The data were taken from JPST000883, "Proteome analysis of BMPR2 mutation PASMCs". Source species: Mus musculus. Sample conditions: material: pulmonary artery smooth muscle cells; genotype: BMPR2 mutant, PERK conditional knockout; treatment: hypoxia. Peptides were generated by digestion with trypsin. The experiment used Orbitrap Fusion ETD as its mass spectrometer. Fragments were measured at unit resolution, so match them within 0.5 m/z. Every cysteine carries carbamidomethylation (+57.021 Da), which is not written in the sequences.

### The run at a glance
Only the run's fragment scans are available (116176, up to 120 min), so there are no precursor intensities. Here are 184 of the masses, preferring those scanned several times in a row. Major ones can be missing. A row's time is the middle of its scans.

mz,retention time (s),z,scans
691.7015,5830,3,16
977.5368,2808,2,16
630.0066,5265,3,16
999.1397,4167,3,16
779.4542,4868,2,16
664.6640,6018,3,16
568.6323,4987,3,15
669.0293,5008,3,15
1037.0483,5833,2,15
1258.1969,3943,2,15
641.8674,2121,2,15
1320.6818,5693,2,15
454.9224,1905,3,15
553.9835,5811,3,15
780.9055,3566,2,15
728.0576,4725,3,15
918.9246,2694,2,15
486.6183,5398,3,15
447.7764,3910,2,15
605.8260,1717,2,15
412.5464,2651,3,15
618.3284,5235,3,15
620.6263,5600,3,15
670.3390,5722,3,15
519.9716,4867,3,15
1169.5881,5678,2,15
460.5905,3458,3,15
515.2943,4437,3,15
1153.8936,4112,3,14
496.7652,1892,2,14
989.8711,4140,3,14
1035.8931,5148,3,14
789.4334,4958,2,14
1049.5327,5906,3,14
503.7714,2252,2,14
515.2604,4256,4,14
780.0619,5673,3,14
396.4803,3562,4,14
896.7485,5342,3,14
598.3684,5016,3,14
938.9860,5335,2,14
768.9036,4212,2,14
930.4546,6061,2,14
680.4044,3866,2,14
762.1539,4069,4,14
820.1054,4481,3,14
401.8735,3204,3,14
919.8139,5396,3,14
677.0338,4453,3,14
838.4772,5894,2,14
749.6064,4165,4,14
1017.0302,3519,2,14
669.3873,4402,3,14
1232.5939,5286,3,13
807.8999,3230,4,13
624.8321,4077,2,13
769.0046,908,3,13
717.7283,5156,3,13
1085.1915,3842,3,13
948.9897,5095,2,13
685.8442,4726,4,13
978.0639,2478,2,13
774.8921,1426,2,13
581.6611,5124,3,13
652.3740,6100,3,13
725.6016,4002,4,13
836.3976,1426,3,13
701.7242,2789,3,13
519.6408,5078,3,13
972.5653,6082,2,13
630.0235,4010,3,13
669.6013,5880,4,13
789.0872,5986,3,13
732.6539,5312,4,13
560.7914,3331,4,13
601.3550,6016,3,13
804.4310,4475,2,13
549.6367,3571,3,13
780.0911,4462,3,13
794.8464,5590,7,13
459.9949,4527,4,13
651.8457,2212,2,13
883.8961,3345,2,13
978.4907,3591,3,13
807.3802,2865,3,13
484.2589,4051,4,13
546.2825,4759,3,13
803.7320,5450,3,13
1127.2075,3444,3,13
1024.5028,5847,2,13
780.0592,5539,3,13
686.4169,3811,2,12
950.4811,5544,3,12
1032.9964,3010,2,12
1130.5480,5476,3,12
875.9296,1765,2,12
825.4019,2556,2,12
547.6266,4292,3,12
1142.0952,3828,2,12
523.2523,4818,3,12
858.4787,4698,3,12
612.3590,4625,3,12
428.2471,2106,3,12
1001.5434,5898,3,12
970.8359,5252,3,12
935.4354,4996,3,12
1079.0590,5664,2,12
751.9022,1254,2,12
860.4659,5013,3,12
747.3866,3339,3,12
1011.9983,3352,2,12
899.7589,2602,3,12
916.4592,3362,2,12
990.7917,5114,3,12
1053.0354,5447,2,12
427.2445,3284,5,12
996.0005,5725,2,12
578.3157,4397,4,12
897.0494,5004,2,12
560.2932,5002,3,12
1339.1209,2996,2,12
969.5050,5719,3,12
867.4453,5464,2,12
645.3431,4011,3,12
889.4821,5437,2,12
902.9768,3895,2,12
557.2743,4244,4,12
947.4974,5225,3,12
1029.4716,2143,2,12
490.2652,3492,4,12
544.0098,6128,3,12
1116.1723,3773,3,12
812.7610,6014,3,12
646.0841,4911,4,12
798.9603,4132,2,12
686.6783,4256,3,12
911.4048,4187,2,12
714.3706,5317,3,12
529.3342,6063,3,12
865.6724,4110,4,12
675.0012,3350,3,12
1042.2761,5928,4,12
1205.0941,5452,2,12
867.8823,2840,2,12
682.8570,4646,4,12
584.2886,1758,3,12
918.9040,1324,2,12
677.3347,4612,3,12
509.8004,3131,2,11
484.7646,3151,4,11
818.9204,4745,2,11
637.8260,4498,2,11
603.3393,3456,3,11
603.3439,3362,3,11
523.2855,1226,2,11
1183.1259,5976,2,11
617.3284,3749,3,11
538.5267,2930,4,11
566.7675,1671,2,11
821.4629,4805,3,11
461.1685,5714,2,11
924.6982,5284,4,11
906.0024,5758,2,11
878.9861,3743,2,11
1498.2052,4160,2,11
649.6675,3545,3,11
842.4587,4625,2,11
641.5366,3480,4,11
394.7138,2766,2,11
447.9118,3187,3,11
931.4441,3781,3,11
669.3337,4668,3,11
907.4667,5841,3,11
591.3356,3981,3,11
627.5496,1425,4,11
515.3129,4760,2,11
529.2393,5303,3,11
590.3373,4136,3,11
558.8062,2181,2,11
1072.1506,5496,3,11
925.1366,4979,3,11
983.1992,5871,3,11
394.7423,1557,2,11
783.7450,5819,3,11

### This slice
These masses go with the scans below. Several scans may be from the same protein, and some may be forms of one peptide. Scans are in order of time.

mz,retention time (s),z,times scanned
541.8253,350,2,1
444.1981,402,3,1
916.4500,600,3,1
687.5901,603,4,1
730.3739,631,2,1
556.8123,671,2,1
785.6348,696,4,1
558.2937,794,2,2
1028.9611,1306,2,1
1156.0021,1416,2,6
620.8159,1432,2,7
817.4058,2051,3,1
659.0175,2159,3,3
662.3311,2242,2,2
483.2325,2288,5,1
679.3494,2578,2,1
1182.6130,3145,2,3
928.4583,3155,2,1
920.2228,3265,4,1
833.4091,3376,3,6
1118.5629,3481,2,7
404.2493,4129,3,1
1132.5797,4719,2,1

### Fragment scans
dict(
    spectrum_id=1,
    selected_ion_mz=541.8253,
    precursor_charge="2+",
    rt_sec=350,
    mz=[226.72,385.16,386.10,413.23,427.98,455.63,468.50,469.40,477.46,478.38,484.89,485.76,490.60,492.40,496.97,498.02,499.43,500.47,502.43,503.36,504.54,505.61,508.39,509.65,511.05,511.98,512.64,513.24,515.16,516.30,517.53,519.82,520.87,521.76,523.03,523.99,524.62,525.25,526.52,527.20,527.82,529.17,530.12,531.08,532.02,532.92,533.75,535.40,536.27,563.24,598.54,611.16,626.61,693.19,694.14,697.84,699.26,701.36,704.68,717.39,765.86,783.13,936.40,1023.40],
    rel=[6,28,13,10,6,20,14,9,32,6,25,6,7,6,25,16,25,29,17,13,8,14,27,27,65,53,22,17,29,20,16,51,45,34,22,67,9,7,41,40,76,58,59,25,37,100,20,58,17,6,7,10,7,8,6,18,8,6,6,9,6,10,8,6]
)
Ranked matches:
1. RLNLSNIPR	65%
Ion assignments: 385.16 y3; 499.43 y4; 532.92 p-H2O++; 699.26 y6

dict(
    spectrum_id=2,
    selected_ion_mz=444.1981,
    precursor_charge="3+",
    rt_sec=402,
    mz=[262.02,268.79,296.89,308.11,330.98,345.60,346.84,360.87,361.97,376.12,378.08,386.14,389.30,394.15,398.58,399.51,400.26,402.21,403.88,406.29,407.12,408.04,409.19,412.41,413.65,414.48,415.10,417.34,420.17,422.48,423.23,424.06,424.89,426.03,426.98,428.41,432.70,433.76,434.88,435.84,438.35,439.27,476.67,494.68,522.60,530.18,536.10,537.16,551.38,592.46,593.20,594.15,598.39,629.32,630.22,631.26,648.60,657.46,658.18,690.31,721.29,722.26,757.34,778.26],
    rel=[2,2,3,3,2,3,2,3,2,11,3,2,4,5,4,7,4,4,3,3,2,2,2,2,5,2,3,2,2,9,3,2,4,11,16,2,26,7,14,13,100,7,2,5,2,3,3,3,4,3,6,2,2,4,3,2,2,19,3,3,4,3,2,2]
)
Ranked matches:
1. QTIHEEGCNSR	99%
Ion assignments: 376.12 y3; 426.03 y7++; 438.35 p-H2O+++; 593.20 y5; 594.15 y5 isotope

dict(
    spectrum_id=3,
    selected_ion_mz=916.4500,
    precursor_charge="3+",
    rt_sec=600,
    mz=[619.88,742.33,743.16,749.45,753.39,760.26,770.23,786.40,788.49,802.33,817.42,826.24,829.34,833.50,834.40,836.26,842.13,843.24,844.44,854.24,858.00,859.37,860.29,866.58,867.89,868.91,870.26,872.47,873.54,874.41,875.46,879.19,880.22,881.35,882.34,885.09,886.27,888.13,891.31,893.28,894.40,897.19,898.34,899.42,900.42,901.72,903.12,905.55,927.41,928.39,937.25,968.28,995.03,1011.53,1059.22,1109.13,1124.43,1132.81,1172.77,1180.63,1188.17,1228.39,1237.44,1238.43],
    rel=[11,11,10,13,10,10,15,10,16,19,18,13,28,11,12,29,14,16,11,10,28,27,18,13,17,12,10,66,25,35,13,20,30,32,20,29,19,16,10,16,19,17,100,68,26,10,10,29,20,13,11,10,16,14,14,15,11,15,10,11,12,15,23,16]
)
Ranked matches:
1. LKNQSESHKQAEENLHDQVQEQK	90%
Ion assignments: 874.41 y7; 875.46 y7 isotope; 995.03 b17++; 1011.53 y8; 1059.22 b18++; 1124.43 y9; 1132.81 y19++; 1172.77 b20++; 1180.63 b10

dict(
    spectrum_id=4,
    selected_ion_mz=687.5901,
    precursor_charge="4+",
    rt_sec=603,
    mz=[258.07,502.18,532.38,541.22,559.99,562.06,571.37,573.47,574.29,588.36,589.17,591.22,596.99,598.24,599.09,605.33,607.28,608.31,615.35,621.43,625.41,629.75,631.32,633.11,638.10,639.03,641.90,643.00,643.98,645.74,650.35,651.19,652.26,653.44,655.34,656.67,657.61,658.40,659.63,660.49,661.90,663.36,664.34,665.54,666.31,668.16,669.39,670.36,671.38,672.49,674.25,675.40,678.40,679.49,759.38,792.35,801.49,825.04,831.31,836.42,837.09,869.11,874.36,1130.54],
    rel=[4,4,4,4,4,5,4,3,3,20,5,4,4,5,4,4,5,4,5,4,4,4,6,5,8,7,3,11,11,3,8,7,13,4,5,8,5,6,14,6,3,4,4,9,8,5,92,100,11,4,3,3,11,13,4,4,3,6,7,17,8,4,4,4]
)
Ranked matches:
1. LKNQSESHKQAEENLHDQVQEQK	90%
Ion assignments: 532.38 y4; 571.37 b5; 631.32 y5; 759.38 y6; 836.42 y21+++; 869.11 b15++; 874.36 y7

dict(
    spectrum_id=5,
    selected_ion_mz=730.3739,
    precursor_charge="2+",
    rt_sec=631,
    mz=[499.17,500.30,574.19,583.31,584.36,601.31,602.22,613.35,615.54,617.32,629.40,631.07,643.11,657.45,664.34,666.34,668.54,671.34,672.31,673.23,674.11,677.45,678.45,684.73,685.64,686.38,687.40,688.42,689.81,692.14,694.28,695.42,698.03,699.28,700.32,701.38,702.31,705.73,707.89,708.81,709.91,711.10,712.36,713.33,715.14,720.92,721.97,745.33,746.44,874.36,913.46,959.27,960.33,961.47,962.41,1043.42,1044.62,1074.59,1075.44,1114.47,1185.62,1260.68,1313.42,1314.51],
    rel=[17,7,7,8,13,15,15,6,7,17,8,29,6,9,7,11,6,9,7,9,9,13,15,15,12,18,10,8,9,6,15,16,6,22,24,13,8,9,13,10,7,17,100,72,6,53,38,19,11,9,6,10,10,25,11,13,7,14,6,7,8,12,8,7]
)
Ranked matches:
1. AQGELSEKAEAAQK	99%
Ion assignments: 499.17 b5; 500.30 b5 isotope; 617.32 y6; 631.07 y12++; 657.45 b13++; 715.14 b7; 720.92 p-H2O++; 745.33 y7; 746.44 y7 isotope; 874.36 y8; 961.47 y9; 962.41 y9 isotope; 1043.42 b10; 1074.59 y10; 1075.44 y10 isotope; 1114.47 b11; 1260.68 y12

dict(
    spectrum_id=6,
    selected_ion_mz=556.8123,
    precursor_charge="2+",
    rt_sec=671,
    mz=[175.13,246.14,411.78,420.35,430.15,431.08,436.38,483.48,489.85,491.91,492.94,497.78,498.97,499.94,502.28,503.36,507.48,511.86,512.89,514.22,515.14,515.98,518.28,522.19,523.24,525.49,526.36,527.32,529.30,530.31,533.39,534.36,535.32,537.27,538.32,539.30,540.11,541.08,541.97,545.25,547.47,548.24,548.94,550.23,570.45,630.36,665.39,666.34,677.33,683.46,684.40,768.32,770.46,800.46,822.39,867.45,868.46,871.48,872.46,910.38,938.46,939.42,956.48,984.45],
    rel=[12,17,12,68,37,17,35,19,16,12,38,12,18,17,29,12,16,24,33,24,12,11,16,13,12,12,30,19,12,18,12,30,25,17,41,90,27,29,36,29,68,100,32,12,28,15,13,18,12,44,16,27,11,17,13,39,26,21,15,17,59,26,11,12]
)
Ranked matches:
1. SGERQPLVAR	99%
Ion assignments: 175.13 y1; 246.14 y2; 420.35 y7++; 430.15 b4; 538.32 y5-NH3; 548.24 p-H2O++; 666.34 y6-NH3; 683.46 y6; 684.40 y6 isotope; 768.32 b7; 867.45 b8; 868.46 b8 isotope; 938.46 b9; 939.42 b9 isotope

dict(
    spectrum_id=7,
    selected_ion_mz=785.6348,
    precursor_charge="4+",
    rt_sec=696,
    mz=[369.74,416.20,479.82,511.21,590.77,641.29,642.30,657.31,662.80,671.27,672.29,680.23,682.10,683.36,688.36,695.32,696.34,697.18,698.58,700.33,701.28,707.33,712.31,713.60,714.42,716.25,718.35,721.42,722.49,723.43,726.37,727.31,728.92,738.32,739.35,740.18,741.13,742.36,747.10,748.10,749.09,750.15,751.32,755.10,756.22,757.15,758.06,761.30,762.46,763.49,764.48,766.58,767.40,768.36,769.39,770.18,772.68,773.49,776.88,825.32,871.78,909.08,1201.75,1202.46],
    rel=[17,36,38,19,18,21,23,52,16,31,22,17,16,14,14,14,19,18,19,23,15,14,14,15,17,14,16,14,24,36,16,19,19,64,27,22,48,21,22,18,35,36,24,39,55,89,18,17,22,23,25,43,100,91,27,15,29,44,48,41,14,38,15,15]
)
Ranked matches:
1. KGSQGAIPPPDKAQHNDSEQTQSPPQPGSR	90%
Ion assignments: 416.20 y4; 511.21 b6-H2O; 641.29 y6; 642.30 b7; 688.36 b14++; 721.42 b8-H2O or y7-NH3; 738.32 y7; 757.15 b15++; 825.32 y8; 909.08 b26+++; 1201.75 b23++

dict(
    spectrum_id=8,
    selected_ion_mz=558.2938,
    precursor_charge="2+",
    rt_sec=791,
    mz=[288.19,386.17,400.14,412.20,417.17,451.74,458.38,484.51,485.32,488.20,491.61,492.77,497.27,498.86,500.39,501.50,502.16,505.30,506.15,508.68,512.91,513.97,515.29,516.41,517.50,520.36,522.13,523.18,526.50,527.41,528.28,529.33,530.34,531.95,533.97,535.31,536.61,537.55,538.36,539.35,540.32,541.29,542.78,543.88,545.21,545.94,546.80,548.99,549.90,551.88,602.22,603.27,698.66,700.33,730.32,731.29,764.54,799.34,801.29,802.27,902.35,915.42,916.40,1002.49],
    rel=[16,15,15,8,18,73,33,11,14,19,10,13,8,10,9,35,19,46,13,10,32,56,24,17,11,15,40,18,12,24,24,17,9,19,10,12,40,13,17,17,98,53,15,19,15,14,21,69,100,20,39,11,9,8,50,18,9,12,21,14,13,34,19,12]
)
Ranked matches:
1. ISNAQNAELR	99%
Ion assignments: 288.19 y2; 386.17 b4; 400.14 y3-NH3; 417.17 y3; 458.38 y8++; 488.20 y4; 548.99 p-H2O++; 602.22 y5; 603.27 y5 isotope; 730.32 y6; 731.29 y6 isotope; 801.29 y7; 802.27 y7 isotope; 915.42 y8; 916.40 y8 isotope; 1002.49 y9

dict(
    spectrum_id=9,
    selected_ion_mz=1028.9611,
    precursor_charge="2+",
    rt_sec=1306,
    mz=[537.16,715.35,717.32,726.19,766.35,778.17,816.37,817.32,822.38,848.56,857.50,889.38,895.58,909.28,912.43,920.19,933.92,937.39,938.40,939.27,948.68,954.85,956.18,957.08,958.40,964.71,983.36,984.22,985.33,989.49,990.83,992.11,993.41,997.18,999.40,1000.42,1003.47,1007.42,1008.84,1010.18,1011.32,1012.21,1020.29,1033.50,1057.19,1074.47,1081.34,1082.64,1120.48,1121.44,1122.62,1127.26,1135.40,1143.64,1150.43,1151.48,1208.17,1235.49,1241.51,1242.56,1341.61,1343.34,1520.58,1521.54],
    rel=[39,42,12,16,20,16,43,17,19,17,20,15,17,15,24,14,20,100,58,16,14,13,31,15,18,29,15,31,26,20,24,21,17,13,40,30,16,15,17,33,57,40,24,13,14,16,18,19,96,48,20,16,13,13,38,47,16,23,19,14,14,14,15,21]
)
Ranked matches:
1. HRQDWVDSGCPEEVQSK	99%
Ion assignments: 537.16 b4; 816.37 y7; 817.32 y7 isotope; 822.38 b6; 937.39 b7; 938.40 b7 isotope; 958.40 y8-H2O; 1007.42 b8-NH3; 1033.50 y9; 1081.34 b9; 1120.48 y10; 1121.44 y10 isotope; 1235.49 y11; 1241.51 b10; 1242.56 b10 isotope; 1520.58 y13

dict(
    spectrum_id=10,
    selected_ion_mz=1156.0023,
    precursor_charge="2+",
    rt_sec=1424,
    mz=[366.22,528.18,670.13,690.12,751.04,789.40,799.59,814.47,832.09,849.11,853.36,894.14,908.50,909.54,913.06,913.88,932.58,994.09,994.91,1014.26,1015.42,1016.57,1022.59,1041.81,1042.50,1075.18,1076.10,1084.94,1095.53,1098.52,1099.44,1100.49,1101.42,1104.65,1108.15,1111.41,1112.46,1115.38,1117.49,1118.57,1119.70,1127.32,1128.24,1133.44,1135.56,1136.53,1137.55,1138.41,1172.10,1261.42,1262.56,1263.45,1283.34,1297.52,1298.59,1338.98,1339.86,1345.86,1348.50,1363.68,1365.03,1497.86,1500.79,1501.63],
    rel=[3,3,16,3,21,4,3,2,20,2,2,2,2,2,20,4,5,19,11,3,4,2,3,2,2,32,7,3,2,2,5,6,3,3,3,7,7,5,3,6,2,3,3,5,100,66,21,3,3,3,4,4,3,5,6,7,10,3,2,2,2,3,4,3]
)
Ranked matches: unknown

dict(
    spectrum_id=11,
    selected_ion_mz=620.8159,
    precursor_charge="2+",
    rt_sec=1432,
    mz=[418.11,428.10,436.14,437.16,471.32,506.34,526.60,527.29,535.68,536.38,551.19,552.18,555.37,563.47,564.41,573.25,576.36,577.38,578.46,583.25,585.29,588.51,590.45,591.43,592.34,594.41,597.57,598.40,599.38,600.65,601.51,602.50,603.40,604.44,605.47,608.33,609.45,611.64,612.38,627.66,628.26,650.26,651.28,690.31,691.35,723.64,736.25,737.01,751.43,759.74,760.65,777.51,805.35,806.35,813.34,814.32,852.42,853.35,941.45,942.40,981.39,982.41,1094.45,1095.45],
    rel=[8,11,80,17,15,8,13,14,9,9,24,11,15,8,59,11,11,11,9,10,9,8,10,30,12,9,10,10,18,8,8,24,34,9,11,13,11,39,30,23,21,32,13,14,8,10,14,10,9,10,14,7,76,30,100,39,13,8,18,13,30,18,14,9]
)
Ranked matches:
1. IGEKYVDMSAK	99%
Ion assignments: 418.11 y4-H2O; 428.10 b4; 436.14 y4; 437.16 y4 isotope; 471.32 y8++; 535.68 y9++; 551.19 y5; 552.18 y5 isotope; 564.41 y10++; 573.25 b5-H2O; 611.64 p-H2O++; 650.26 y6; 651.28 y6 isotope; 690.31 b6; 777.51 a7; 805.35 b7; 806.35 b7 isotope; 813.34 y7; 814.32 y7 isotope; 941.45 y8; 942.40 y8 isotope; 1094.45 b10; 1095.45 b10 isotope

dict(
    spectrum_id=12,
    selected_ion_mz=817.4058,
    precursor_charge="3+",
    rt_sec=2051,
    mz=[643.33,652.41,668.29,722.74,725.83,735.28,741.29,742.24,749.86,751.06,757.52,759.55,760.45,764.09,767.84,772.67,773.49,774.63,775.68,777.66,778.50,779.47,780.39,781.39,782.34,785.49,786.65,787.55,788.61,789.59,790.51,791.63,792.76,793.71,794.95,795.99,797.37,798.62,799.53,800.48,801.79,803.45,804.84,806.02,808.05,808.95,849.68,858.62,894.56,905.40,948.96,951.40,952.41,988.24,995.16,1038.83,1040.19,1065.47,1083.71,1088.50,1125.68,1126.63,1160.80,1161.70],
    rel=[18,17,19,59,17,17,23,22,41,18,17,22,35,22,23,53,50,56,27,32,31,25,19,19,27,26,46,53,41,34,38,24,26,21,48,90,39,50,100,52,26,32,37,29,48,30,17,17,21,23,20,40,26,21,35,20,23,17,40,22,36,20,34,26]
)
Ranked matches:
1. KANFSLEDIQHSKGPEPYSSSK at M+1	99%
Ion assignments: 643.33 b6-H2O or y12-H2O++; 652.41 y12++; 668.29 y6; 749.86 b13++; 774.63 y21+++; 790.51 b7; 791.63 b7 isotope; 797.37 y7; 894.56 y8; 905.40 b8; 951.40 y9; 952.41 y9 isotope; 995.16 y18++; 1125.68 y20++

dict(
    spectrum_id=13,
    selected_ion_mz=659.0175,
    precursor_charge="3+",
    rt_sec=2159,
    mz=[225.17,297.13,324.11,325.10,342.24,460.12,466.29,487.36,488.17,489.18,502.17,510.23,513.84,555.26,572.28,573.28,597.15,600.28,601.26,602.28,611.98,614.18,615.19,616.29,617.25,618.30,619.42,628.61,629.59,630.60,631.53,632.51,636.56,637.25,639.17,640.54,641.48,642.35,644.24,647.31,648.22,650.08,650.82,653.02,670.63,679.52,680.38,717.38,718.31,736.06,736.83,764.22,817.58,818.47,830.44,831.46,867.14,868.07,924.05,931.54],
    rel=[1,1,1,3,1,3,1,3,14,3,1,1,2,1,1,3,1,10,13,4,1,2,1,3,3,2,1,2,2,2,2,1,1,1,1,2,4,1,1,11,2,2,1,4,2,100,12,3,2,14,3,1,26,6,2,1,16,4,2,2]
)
Ranked matches:
1. QNVYIPGSNATLTNAAGKR	99%
Ion assignments: 325.10 b3-NH3; 488.17 b4-NH3; 489.18 b4-NH3 isotope; 573.28 b11++; 600.28 b5-H2O; 601.26 b5-NH3; 616.29 y6; 653.02 p-H2O+++; 679.52 y14++; 717.38 y7; 718.31 y7 isotope; 736.06 y15++; 817.58 y16++; 830.44 y8; 831.46 y8 isotope; 867.14 y17++

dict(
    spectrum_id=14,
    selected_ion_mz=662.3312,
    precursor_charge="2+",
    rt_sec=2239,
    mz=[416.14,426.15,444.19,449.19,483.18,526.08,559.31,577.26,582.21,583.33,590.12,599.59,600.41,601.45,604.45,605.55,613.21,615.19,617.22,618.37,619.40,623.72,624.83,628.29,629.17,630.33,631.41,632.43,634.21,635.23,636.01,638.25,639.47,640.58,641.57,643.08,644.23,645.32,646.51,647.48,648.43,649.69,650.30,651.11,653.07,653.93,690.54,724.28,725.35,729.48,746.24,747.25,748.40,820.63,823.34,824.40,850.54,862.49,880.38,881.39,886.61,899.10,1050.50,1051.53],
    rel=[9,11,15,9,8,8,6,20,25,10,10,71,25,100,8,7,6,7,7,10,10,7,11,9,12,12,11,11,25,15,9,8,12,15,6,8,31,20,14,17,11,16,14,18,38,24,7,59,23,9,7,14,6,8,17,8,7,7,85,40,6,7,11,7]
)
Ranked matches:
1. SGEGLGVFQQSSK	99%
Ion assignments: 416.14 a5; 426.15 b5-H2O; 444.19 b5; 449.19 y4; 483.18 b6-H2O; 559.31 y5-H2O; 577.26 y5; 582.21 b7-H2O; 583.33 b7-H2O isotope; 653.07 p-H2O++; 724.28 y6; 725.35 y6 isotope; 747.25 b8; 748.40 b8 isotope; 823.34 y7; 824.40 y7 isotope; 862.49 y8-H2O; 880.38 y8; 881.39 y8 isotope; 1050.50 y10; 1051.53 y10 isotope

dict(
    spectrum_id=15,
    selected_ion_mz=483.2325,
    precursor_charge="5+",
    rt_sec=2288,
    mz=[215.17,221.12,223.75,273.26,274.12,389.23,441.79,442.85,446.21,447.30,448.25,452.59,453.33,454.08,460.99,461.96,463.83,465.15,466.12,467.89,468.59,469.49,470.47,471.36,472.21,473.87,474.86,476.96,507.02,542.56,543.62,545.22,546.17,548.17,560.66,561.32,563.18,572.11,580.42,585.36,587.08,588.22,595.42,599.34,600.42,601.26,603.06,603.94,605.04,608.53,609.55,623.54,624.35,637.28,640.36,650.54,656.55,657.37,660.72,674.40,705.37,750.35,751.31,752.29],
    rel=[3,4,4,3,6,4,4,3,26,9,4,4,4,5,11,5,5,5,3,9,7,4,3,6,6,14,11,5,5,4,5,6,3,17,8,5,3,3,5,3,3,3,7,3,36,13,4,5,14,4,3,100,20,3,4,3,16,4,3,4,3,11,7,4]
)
Ranked matches:
1. RGDFFYHSENPKYPEVGDVR	99%
Ion assignments: 274.12 y2; 389.23 y3; 446.21 y4; 447.30 y4 isotope; 467.89 y8++; 545.22 y5; 548.17 b13+++; 623.54 b15+++; 656.55 b16+++; 674.40 y6

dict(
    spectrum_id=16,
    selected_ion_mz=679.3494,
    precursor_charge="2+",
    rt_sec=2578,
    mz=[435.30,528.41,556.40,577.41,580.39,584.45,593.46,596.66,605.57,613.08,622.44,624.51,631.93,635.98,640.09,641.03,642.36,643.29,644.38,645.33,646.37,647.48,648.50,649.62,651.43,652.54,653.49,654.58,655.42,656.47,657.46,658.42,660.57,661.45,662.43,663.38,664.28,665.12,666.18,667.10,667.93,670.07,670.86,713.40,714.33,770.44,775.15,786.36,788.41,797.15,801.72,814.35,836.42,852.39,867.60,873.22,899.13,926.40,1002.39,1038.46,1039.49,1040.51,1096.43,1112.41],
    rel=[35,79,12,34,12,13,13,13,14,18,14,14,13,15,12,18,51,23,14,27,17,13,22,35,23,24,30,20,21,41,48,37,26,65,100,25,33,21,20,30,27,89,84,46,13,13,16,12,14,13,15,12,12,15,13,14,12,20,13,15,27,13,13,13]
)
Ranked matches:
1. (ac)-MEGERAPLLGSR	99%
Ion assignments: 435.30 y8++; 528.41 y10++; 642.36 y6; 643.29 y6 isotope; 645.33 b5; 670.07 p-H2O++; 713.40 y7; 714.33 y7 isotope; 926.40 b8; 1039.49 b9; 1040.51 b9 isotope; 1096.43 b10

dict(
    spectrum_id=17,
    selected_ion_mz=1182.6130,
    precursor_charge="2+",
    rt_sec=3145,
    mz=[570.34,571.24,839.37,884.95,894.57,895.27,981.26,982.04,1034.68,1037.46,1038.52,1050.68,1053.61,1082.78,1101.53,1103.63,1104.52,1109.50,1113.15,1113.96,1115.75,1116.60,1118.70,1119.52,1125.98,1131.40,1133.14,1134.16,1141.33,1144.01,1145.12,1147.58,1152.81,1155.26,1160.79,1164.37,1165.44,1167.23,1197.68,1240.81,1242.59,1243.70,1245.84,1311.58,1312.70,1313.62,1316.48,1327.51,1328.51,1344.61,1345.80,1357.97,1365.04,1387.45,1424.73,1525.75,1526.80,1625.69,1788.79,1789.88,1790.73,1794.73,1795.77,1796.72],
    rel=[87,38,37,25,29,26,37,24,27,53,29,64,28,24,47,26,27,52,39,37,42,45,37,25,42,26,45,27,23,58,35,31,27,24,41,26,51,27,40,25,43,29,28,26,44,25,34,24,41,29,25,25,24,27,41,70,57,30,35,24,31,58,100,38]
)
Ranked matches:
1. KFTTMMVTLNCPELQPPTKK	90%
Ion assignments: 570.34 y5; 571.24 y5 isotope; 839.37 b7; 1037.46 y9; 1038.52 y9 isotope; 1053.61 b9; 1118.70 y19++; 1197.68 y10; 1311.58 y11; 1327.51 b11; 1424.73 y12; 1525.75 y13; 1526.80 y13 isotope; 1794.73 b15

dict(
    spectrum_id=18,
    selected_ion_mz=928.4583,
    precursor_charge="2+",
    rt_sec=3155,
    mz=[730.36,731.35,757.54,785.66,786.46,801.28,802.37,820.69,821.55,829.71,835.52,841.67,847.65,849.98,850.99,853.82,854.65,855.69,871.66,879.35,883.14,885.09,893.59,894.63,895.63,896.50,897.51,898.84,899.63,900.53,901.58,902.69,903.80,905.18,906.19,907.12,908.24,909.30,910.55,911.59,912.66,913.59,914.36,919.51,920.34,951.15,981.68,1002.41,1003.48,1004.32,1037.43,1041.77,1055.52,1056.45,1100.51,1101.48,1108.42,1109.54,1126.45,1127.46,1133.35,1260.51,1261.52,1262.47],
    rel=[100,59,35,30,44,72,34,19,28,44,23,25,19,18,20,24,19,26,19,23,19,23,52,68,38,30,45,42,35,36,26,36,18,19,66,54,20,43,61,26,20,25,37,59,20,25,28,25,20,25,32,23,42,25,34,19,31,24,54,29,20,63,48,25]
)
Ranked matches:
1. VGEGPGVCWLAPEQTAGK	95%
Ion assignments: 730.36 y7; 731.35 y7 isotope; 757.54 y14++; 801.28 y8; 802.37 y8 isotope; 914.36 y9; 919.51 p-H2O++; 1055.52 b10; 1056.45 b10 isotope; 1100.51 y10; 1101.48 y10 isotope; 1126.45 b11; 1127.46 b11 isotope; 1260.51 y11; 1261.52 y11 isotope

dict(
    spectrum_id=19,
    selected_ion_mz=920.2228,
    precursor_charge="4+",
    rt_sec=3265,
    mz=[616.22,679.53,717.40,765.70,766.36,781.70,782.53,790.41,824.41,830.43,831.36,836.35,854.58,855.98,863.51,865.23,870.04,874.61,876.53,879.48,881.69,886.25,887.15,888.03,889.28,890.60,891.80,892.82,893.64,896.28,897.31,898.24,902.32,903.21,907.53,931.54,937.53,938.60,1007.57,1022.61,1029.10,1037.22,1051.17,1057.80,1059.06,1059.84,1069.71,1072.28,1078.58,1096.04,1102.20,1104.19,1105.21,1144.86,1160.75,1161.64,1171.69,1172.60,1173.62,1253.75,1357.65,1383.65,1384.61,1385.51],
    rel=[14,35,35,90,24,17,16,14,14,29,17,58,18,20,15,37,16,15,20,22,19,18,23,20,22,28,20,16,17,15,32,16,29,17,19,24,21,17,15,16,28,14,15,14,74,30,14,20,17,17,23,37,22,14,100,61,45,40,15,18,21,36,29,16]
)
Ranked matches:
1. YGPQFTLQHVPDYRQNVYIPGSNATLTNAAGKR at M+1	90%
Ion assignments: 679.53 y14++; 717.40 y7; 765.70 y21+++; 790.41 b7-NH3; 830.43 y8; 831.36 y8 isotope; 836.35 y23+++; 931.54 y9; 1022.61 b17++; 1104.19 b18++; 1160.75 b19++; 1171.69 b10; 1172.60 b10 isotope; 1253.75 y23++; 1357.65 y14; 1383.65 b12; 1384.61 b12 isotope

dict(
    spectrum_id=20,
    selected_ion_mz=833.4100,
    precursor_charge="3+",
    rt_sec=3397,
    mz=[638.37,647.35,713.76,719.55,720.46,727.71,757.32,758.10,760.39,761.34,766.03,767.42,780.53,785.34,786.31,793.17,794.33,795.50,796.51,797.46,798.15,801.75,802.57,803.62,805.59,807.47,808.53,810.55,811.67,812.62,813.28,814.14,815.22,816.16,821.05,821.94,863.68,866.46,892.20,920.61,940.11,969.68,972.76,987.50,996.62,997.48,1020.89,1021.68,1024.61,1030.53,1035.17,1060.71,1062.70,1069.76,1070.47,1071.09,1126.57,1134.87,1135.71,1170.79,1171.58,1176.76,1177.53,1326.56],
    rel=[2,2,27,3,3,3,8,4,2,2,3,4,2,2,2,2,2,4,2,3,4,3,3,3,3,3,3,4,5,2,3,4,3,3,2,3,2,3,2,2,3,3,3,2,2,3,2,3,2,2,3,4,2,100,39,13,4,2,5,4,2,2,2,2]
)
Ranked matches:
1. GTAMPGEEVLESSQEALHVTERK	90%
Ion assignments: 713.76 y19+++; 1069.76 y19++

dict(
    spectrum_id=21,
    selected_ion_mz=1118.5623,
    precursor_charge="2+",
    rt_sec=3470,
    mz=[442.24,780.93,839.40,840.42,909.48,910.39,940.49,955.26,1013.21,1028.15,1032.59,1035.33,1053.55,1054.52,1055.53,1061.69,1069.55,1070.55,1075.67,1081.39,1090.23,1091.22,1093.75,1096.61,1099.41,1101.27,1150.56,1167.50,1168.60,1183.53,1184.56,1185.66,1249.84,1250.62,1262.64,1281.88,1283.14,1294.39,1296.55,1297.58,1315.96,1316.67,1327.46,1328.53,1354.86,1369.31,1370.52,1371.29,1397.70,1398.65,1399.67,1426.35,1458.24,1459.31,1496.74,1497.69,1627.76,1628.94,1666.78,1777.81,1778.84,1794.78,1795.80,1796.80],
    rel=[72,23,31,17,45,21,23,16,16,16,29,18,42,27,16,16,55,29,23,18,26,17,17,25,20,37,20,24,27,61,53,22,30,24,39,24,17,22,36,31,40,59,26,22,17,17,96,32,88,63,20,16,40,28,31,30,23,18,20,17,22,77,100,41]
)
Relative to scan 17, the neutral mass is about 128.10 Da lighter. The peaks in common include that scan's b7, b9, b11 and b15. Moved by the same mass: scan 17's y5 to 442.24 (y4 here), y9 to 909.48 (y8 here), y10 to 1069.55 (y9 here), y11 to 1183.53 (y10 here), y12 to 1296.55 (y11 here).
Ranked matches:
1. KFTTMMVTLNCPELQPPTK	99%
Ion assignments: 442.24 y4; 839.40 b7; 840.42 b7 isotope; 909.48 y8; 910.39 y8 isotope; 940.49 b8; 1053.55 b9; 1069.55 y9; 1070.55 y9 isotope; 1150.56 b10-NH3; 1167.50 b10; 1183.53 y10; 1184.56 y10 isotope; 1296.55 y11; 1297.58 y11 isotope; 1327.46 b11; 1328.53 b11 isotope; 1397.70 y12; 1398.65 y12 isotope; 1496.74 y13; 1497.69 y13 isotope; 1627.76 y14; 1628.94 y14 isotope; 1666.78 b14; 1777.81 b15-NH3; 1778.84 b15-NH3 isotope; 1794.78 b15; 1795.80 b15 isotope

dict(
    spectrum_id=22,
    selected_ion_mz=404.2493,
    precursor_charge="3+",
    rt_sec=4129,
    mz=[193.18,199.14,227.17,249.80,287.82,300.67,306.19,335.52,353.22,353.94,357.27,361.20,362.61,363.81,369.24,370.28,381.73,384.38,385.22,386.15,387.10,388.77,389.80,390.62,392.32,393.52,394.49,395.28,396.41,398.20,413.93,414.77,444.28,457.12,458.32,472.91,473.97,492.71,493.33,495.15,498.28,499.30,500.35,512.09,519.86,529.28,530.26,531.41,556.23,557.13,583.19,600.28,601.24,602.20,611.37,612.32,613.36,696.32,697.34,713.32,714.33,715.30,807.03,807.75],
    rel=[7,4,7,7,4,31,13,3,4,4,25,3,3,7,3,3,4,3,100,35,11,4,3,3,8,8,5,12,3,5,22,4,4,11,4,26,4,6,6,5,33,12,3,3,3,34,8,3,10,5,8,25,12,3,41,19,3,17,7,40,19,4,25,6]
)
Ranked matches:
1. LIGNMALLPLR	99%
Ion assignments: 199.14 a2; 227.17 b2; 300.67 b6++; 306.19 y5++; 357.27 b7++; 385.22 y3; 386.15 y3 isotope; 398.20 b4; 413.93 b8++; 492.71 y9++; 498.28 y4; 499.30 y4 isotope; 529.28 b5; 530.26 b5 isotope; 600.28 b6; 601.24 b6 isotope; 611.37 y5; 612.32 y5 isotope; 696.32 b7-NH3; 697.34 b7-NH3 isotope; 713.32 b7; 714.33 b7 isotope

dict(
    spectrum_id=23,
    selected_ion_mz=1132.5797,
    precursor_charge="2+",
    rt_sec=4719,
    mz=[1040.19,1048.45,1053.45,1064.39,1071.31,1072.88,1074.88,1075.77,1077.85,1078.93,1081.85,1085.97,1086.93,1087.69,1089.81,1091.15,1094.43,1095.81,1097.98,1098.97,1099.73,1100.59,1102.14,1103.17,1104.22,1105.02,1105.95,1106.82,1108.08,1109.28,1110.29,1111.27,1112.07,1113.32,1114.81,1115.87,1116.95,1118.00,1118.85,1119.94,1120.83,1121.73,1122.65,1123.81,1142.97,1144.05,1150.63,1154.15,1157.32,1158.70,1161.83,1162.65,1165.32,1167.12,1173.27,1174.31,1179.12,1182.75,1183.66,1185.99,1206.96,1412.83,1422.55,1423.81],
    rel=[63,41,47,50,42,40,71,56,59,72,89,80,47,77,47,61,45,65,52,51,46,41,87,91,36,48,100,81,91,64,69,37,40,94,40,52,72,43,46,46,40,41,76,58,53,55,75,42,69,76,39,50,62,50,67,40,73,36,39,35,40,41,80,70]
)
Ranked matches: unassigned

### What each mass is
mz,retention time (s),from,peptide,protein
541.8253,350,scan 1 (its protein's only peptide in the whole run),RLNLSNIPR (uncertain),"Uncharacterized protein CXorf58 homolog (A0A5F8MPE6), if the peptide is right (rests on one peptide)"
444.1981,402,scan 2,QTIHEEGCNSR,Grem1
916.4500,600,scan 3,LKNQSESHKQAEENLHDQVQEQK,Eea1
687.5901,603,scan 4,LKNQSESHKQAEENLHDQVQEQK,Eea1
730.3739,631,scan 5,AQGELSEKAEAAQK,Eea1
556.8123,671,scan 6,SGERQPLVAR,Slc15a3
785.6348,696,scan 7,KGSQGAIPPPDKAQHNDSEQTQSPPQPGSR,Grem1
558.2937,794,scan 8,ISNAQNAELR,Rnpep
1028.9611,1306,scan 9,HRQDWVDSGCPEEVQSK,Plxdc2
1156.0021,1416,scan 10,unknown,-
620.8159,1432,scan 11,IGEKYVDMSAK,Atp5po
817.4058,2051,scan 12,KANFSLEDIQHSKGPEPYSSSK at M+1,Hsd17b7
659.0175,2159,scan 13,QNVYIPGSNATLTNAAGKR,Pcdhga4
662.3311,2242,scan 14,SGEGLGVFQQSSK,Slc15a4
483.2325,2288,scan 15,RGDFFYHSENPKYPEVGDVR,Tmem43
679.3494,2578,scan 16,(ac)-MEGERAPLLGSR,Slc15a4
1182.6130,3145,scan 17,KFTTMMVTLNCPELQPPTKK,Grem1
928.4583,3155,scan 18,VGEGPGVCWLAPEQTAGK,Rnpep
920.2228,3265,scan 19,YGPQFTLQHVPDYRQNVYIPGSNATLTNAAGKR at M+1,Pcdhga4
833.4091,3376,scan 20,GTAMPGEEVLESSQEALHVTERK,Grem1
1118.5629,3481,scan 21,KFTTMMVTLNCPELQPPTK,Grem1
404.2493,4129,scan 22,LIGNMALLPLR,Arpc3
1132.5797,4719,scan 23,unknown,-

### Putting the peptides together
- Scans 2, 7, 17, 20 and 21: 5 peptides of Gremlin-1 (Grem1, O70326). These scans cover residues 27-56, 65-87, 101-111 and 148-167 of its 184 residues.
- Scans 3, 4 and 5: 2 peptides of Early endosome antigen 1 (Eea1, Q8BL66). These scans cover residues 363-376 and 584-606 of its 1411 residues.
- Scans 8 and 18: 2 peptides of Aminopeptidase B (Rnpep, Q8VCT3). These scans cover residues 144-161 and 563-572 of its 650 residues.
- Scans 13 and 19: 2 peptides of Protocadherin gamma-A4 (Pcdhga4, Q91XY4). These scans cover residues 877-909 of its 930 residues.
- Scans 14 and 16: 2 peptides of Solute carrier family 15 member 4 (Slc15a4, Q91W98). These scans cover residues 1-12 and 281-293 of its 574 residues.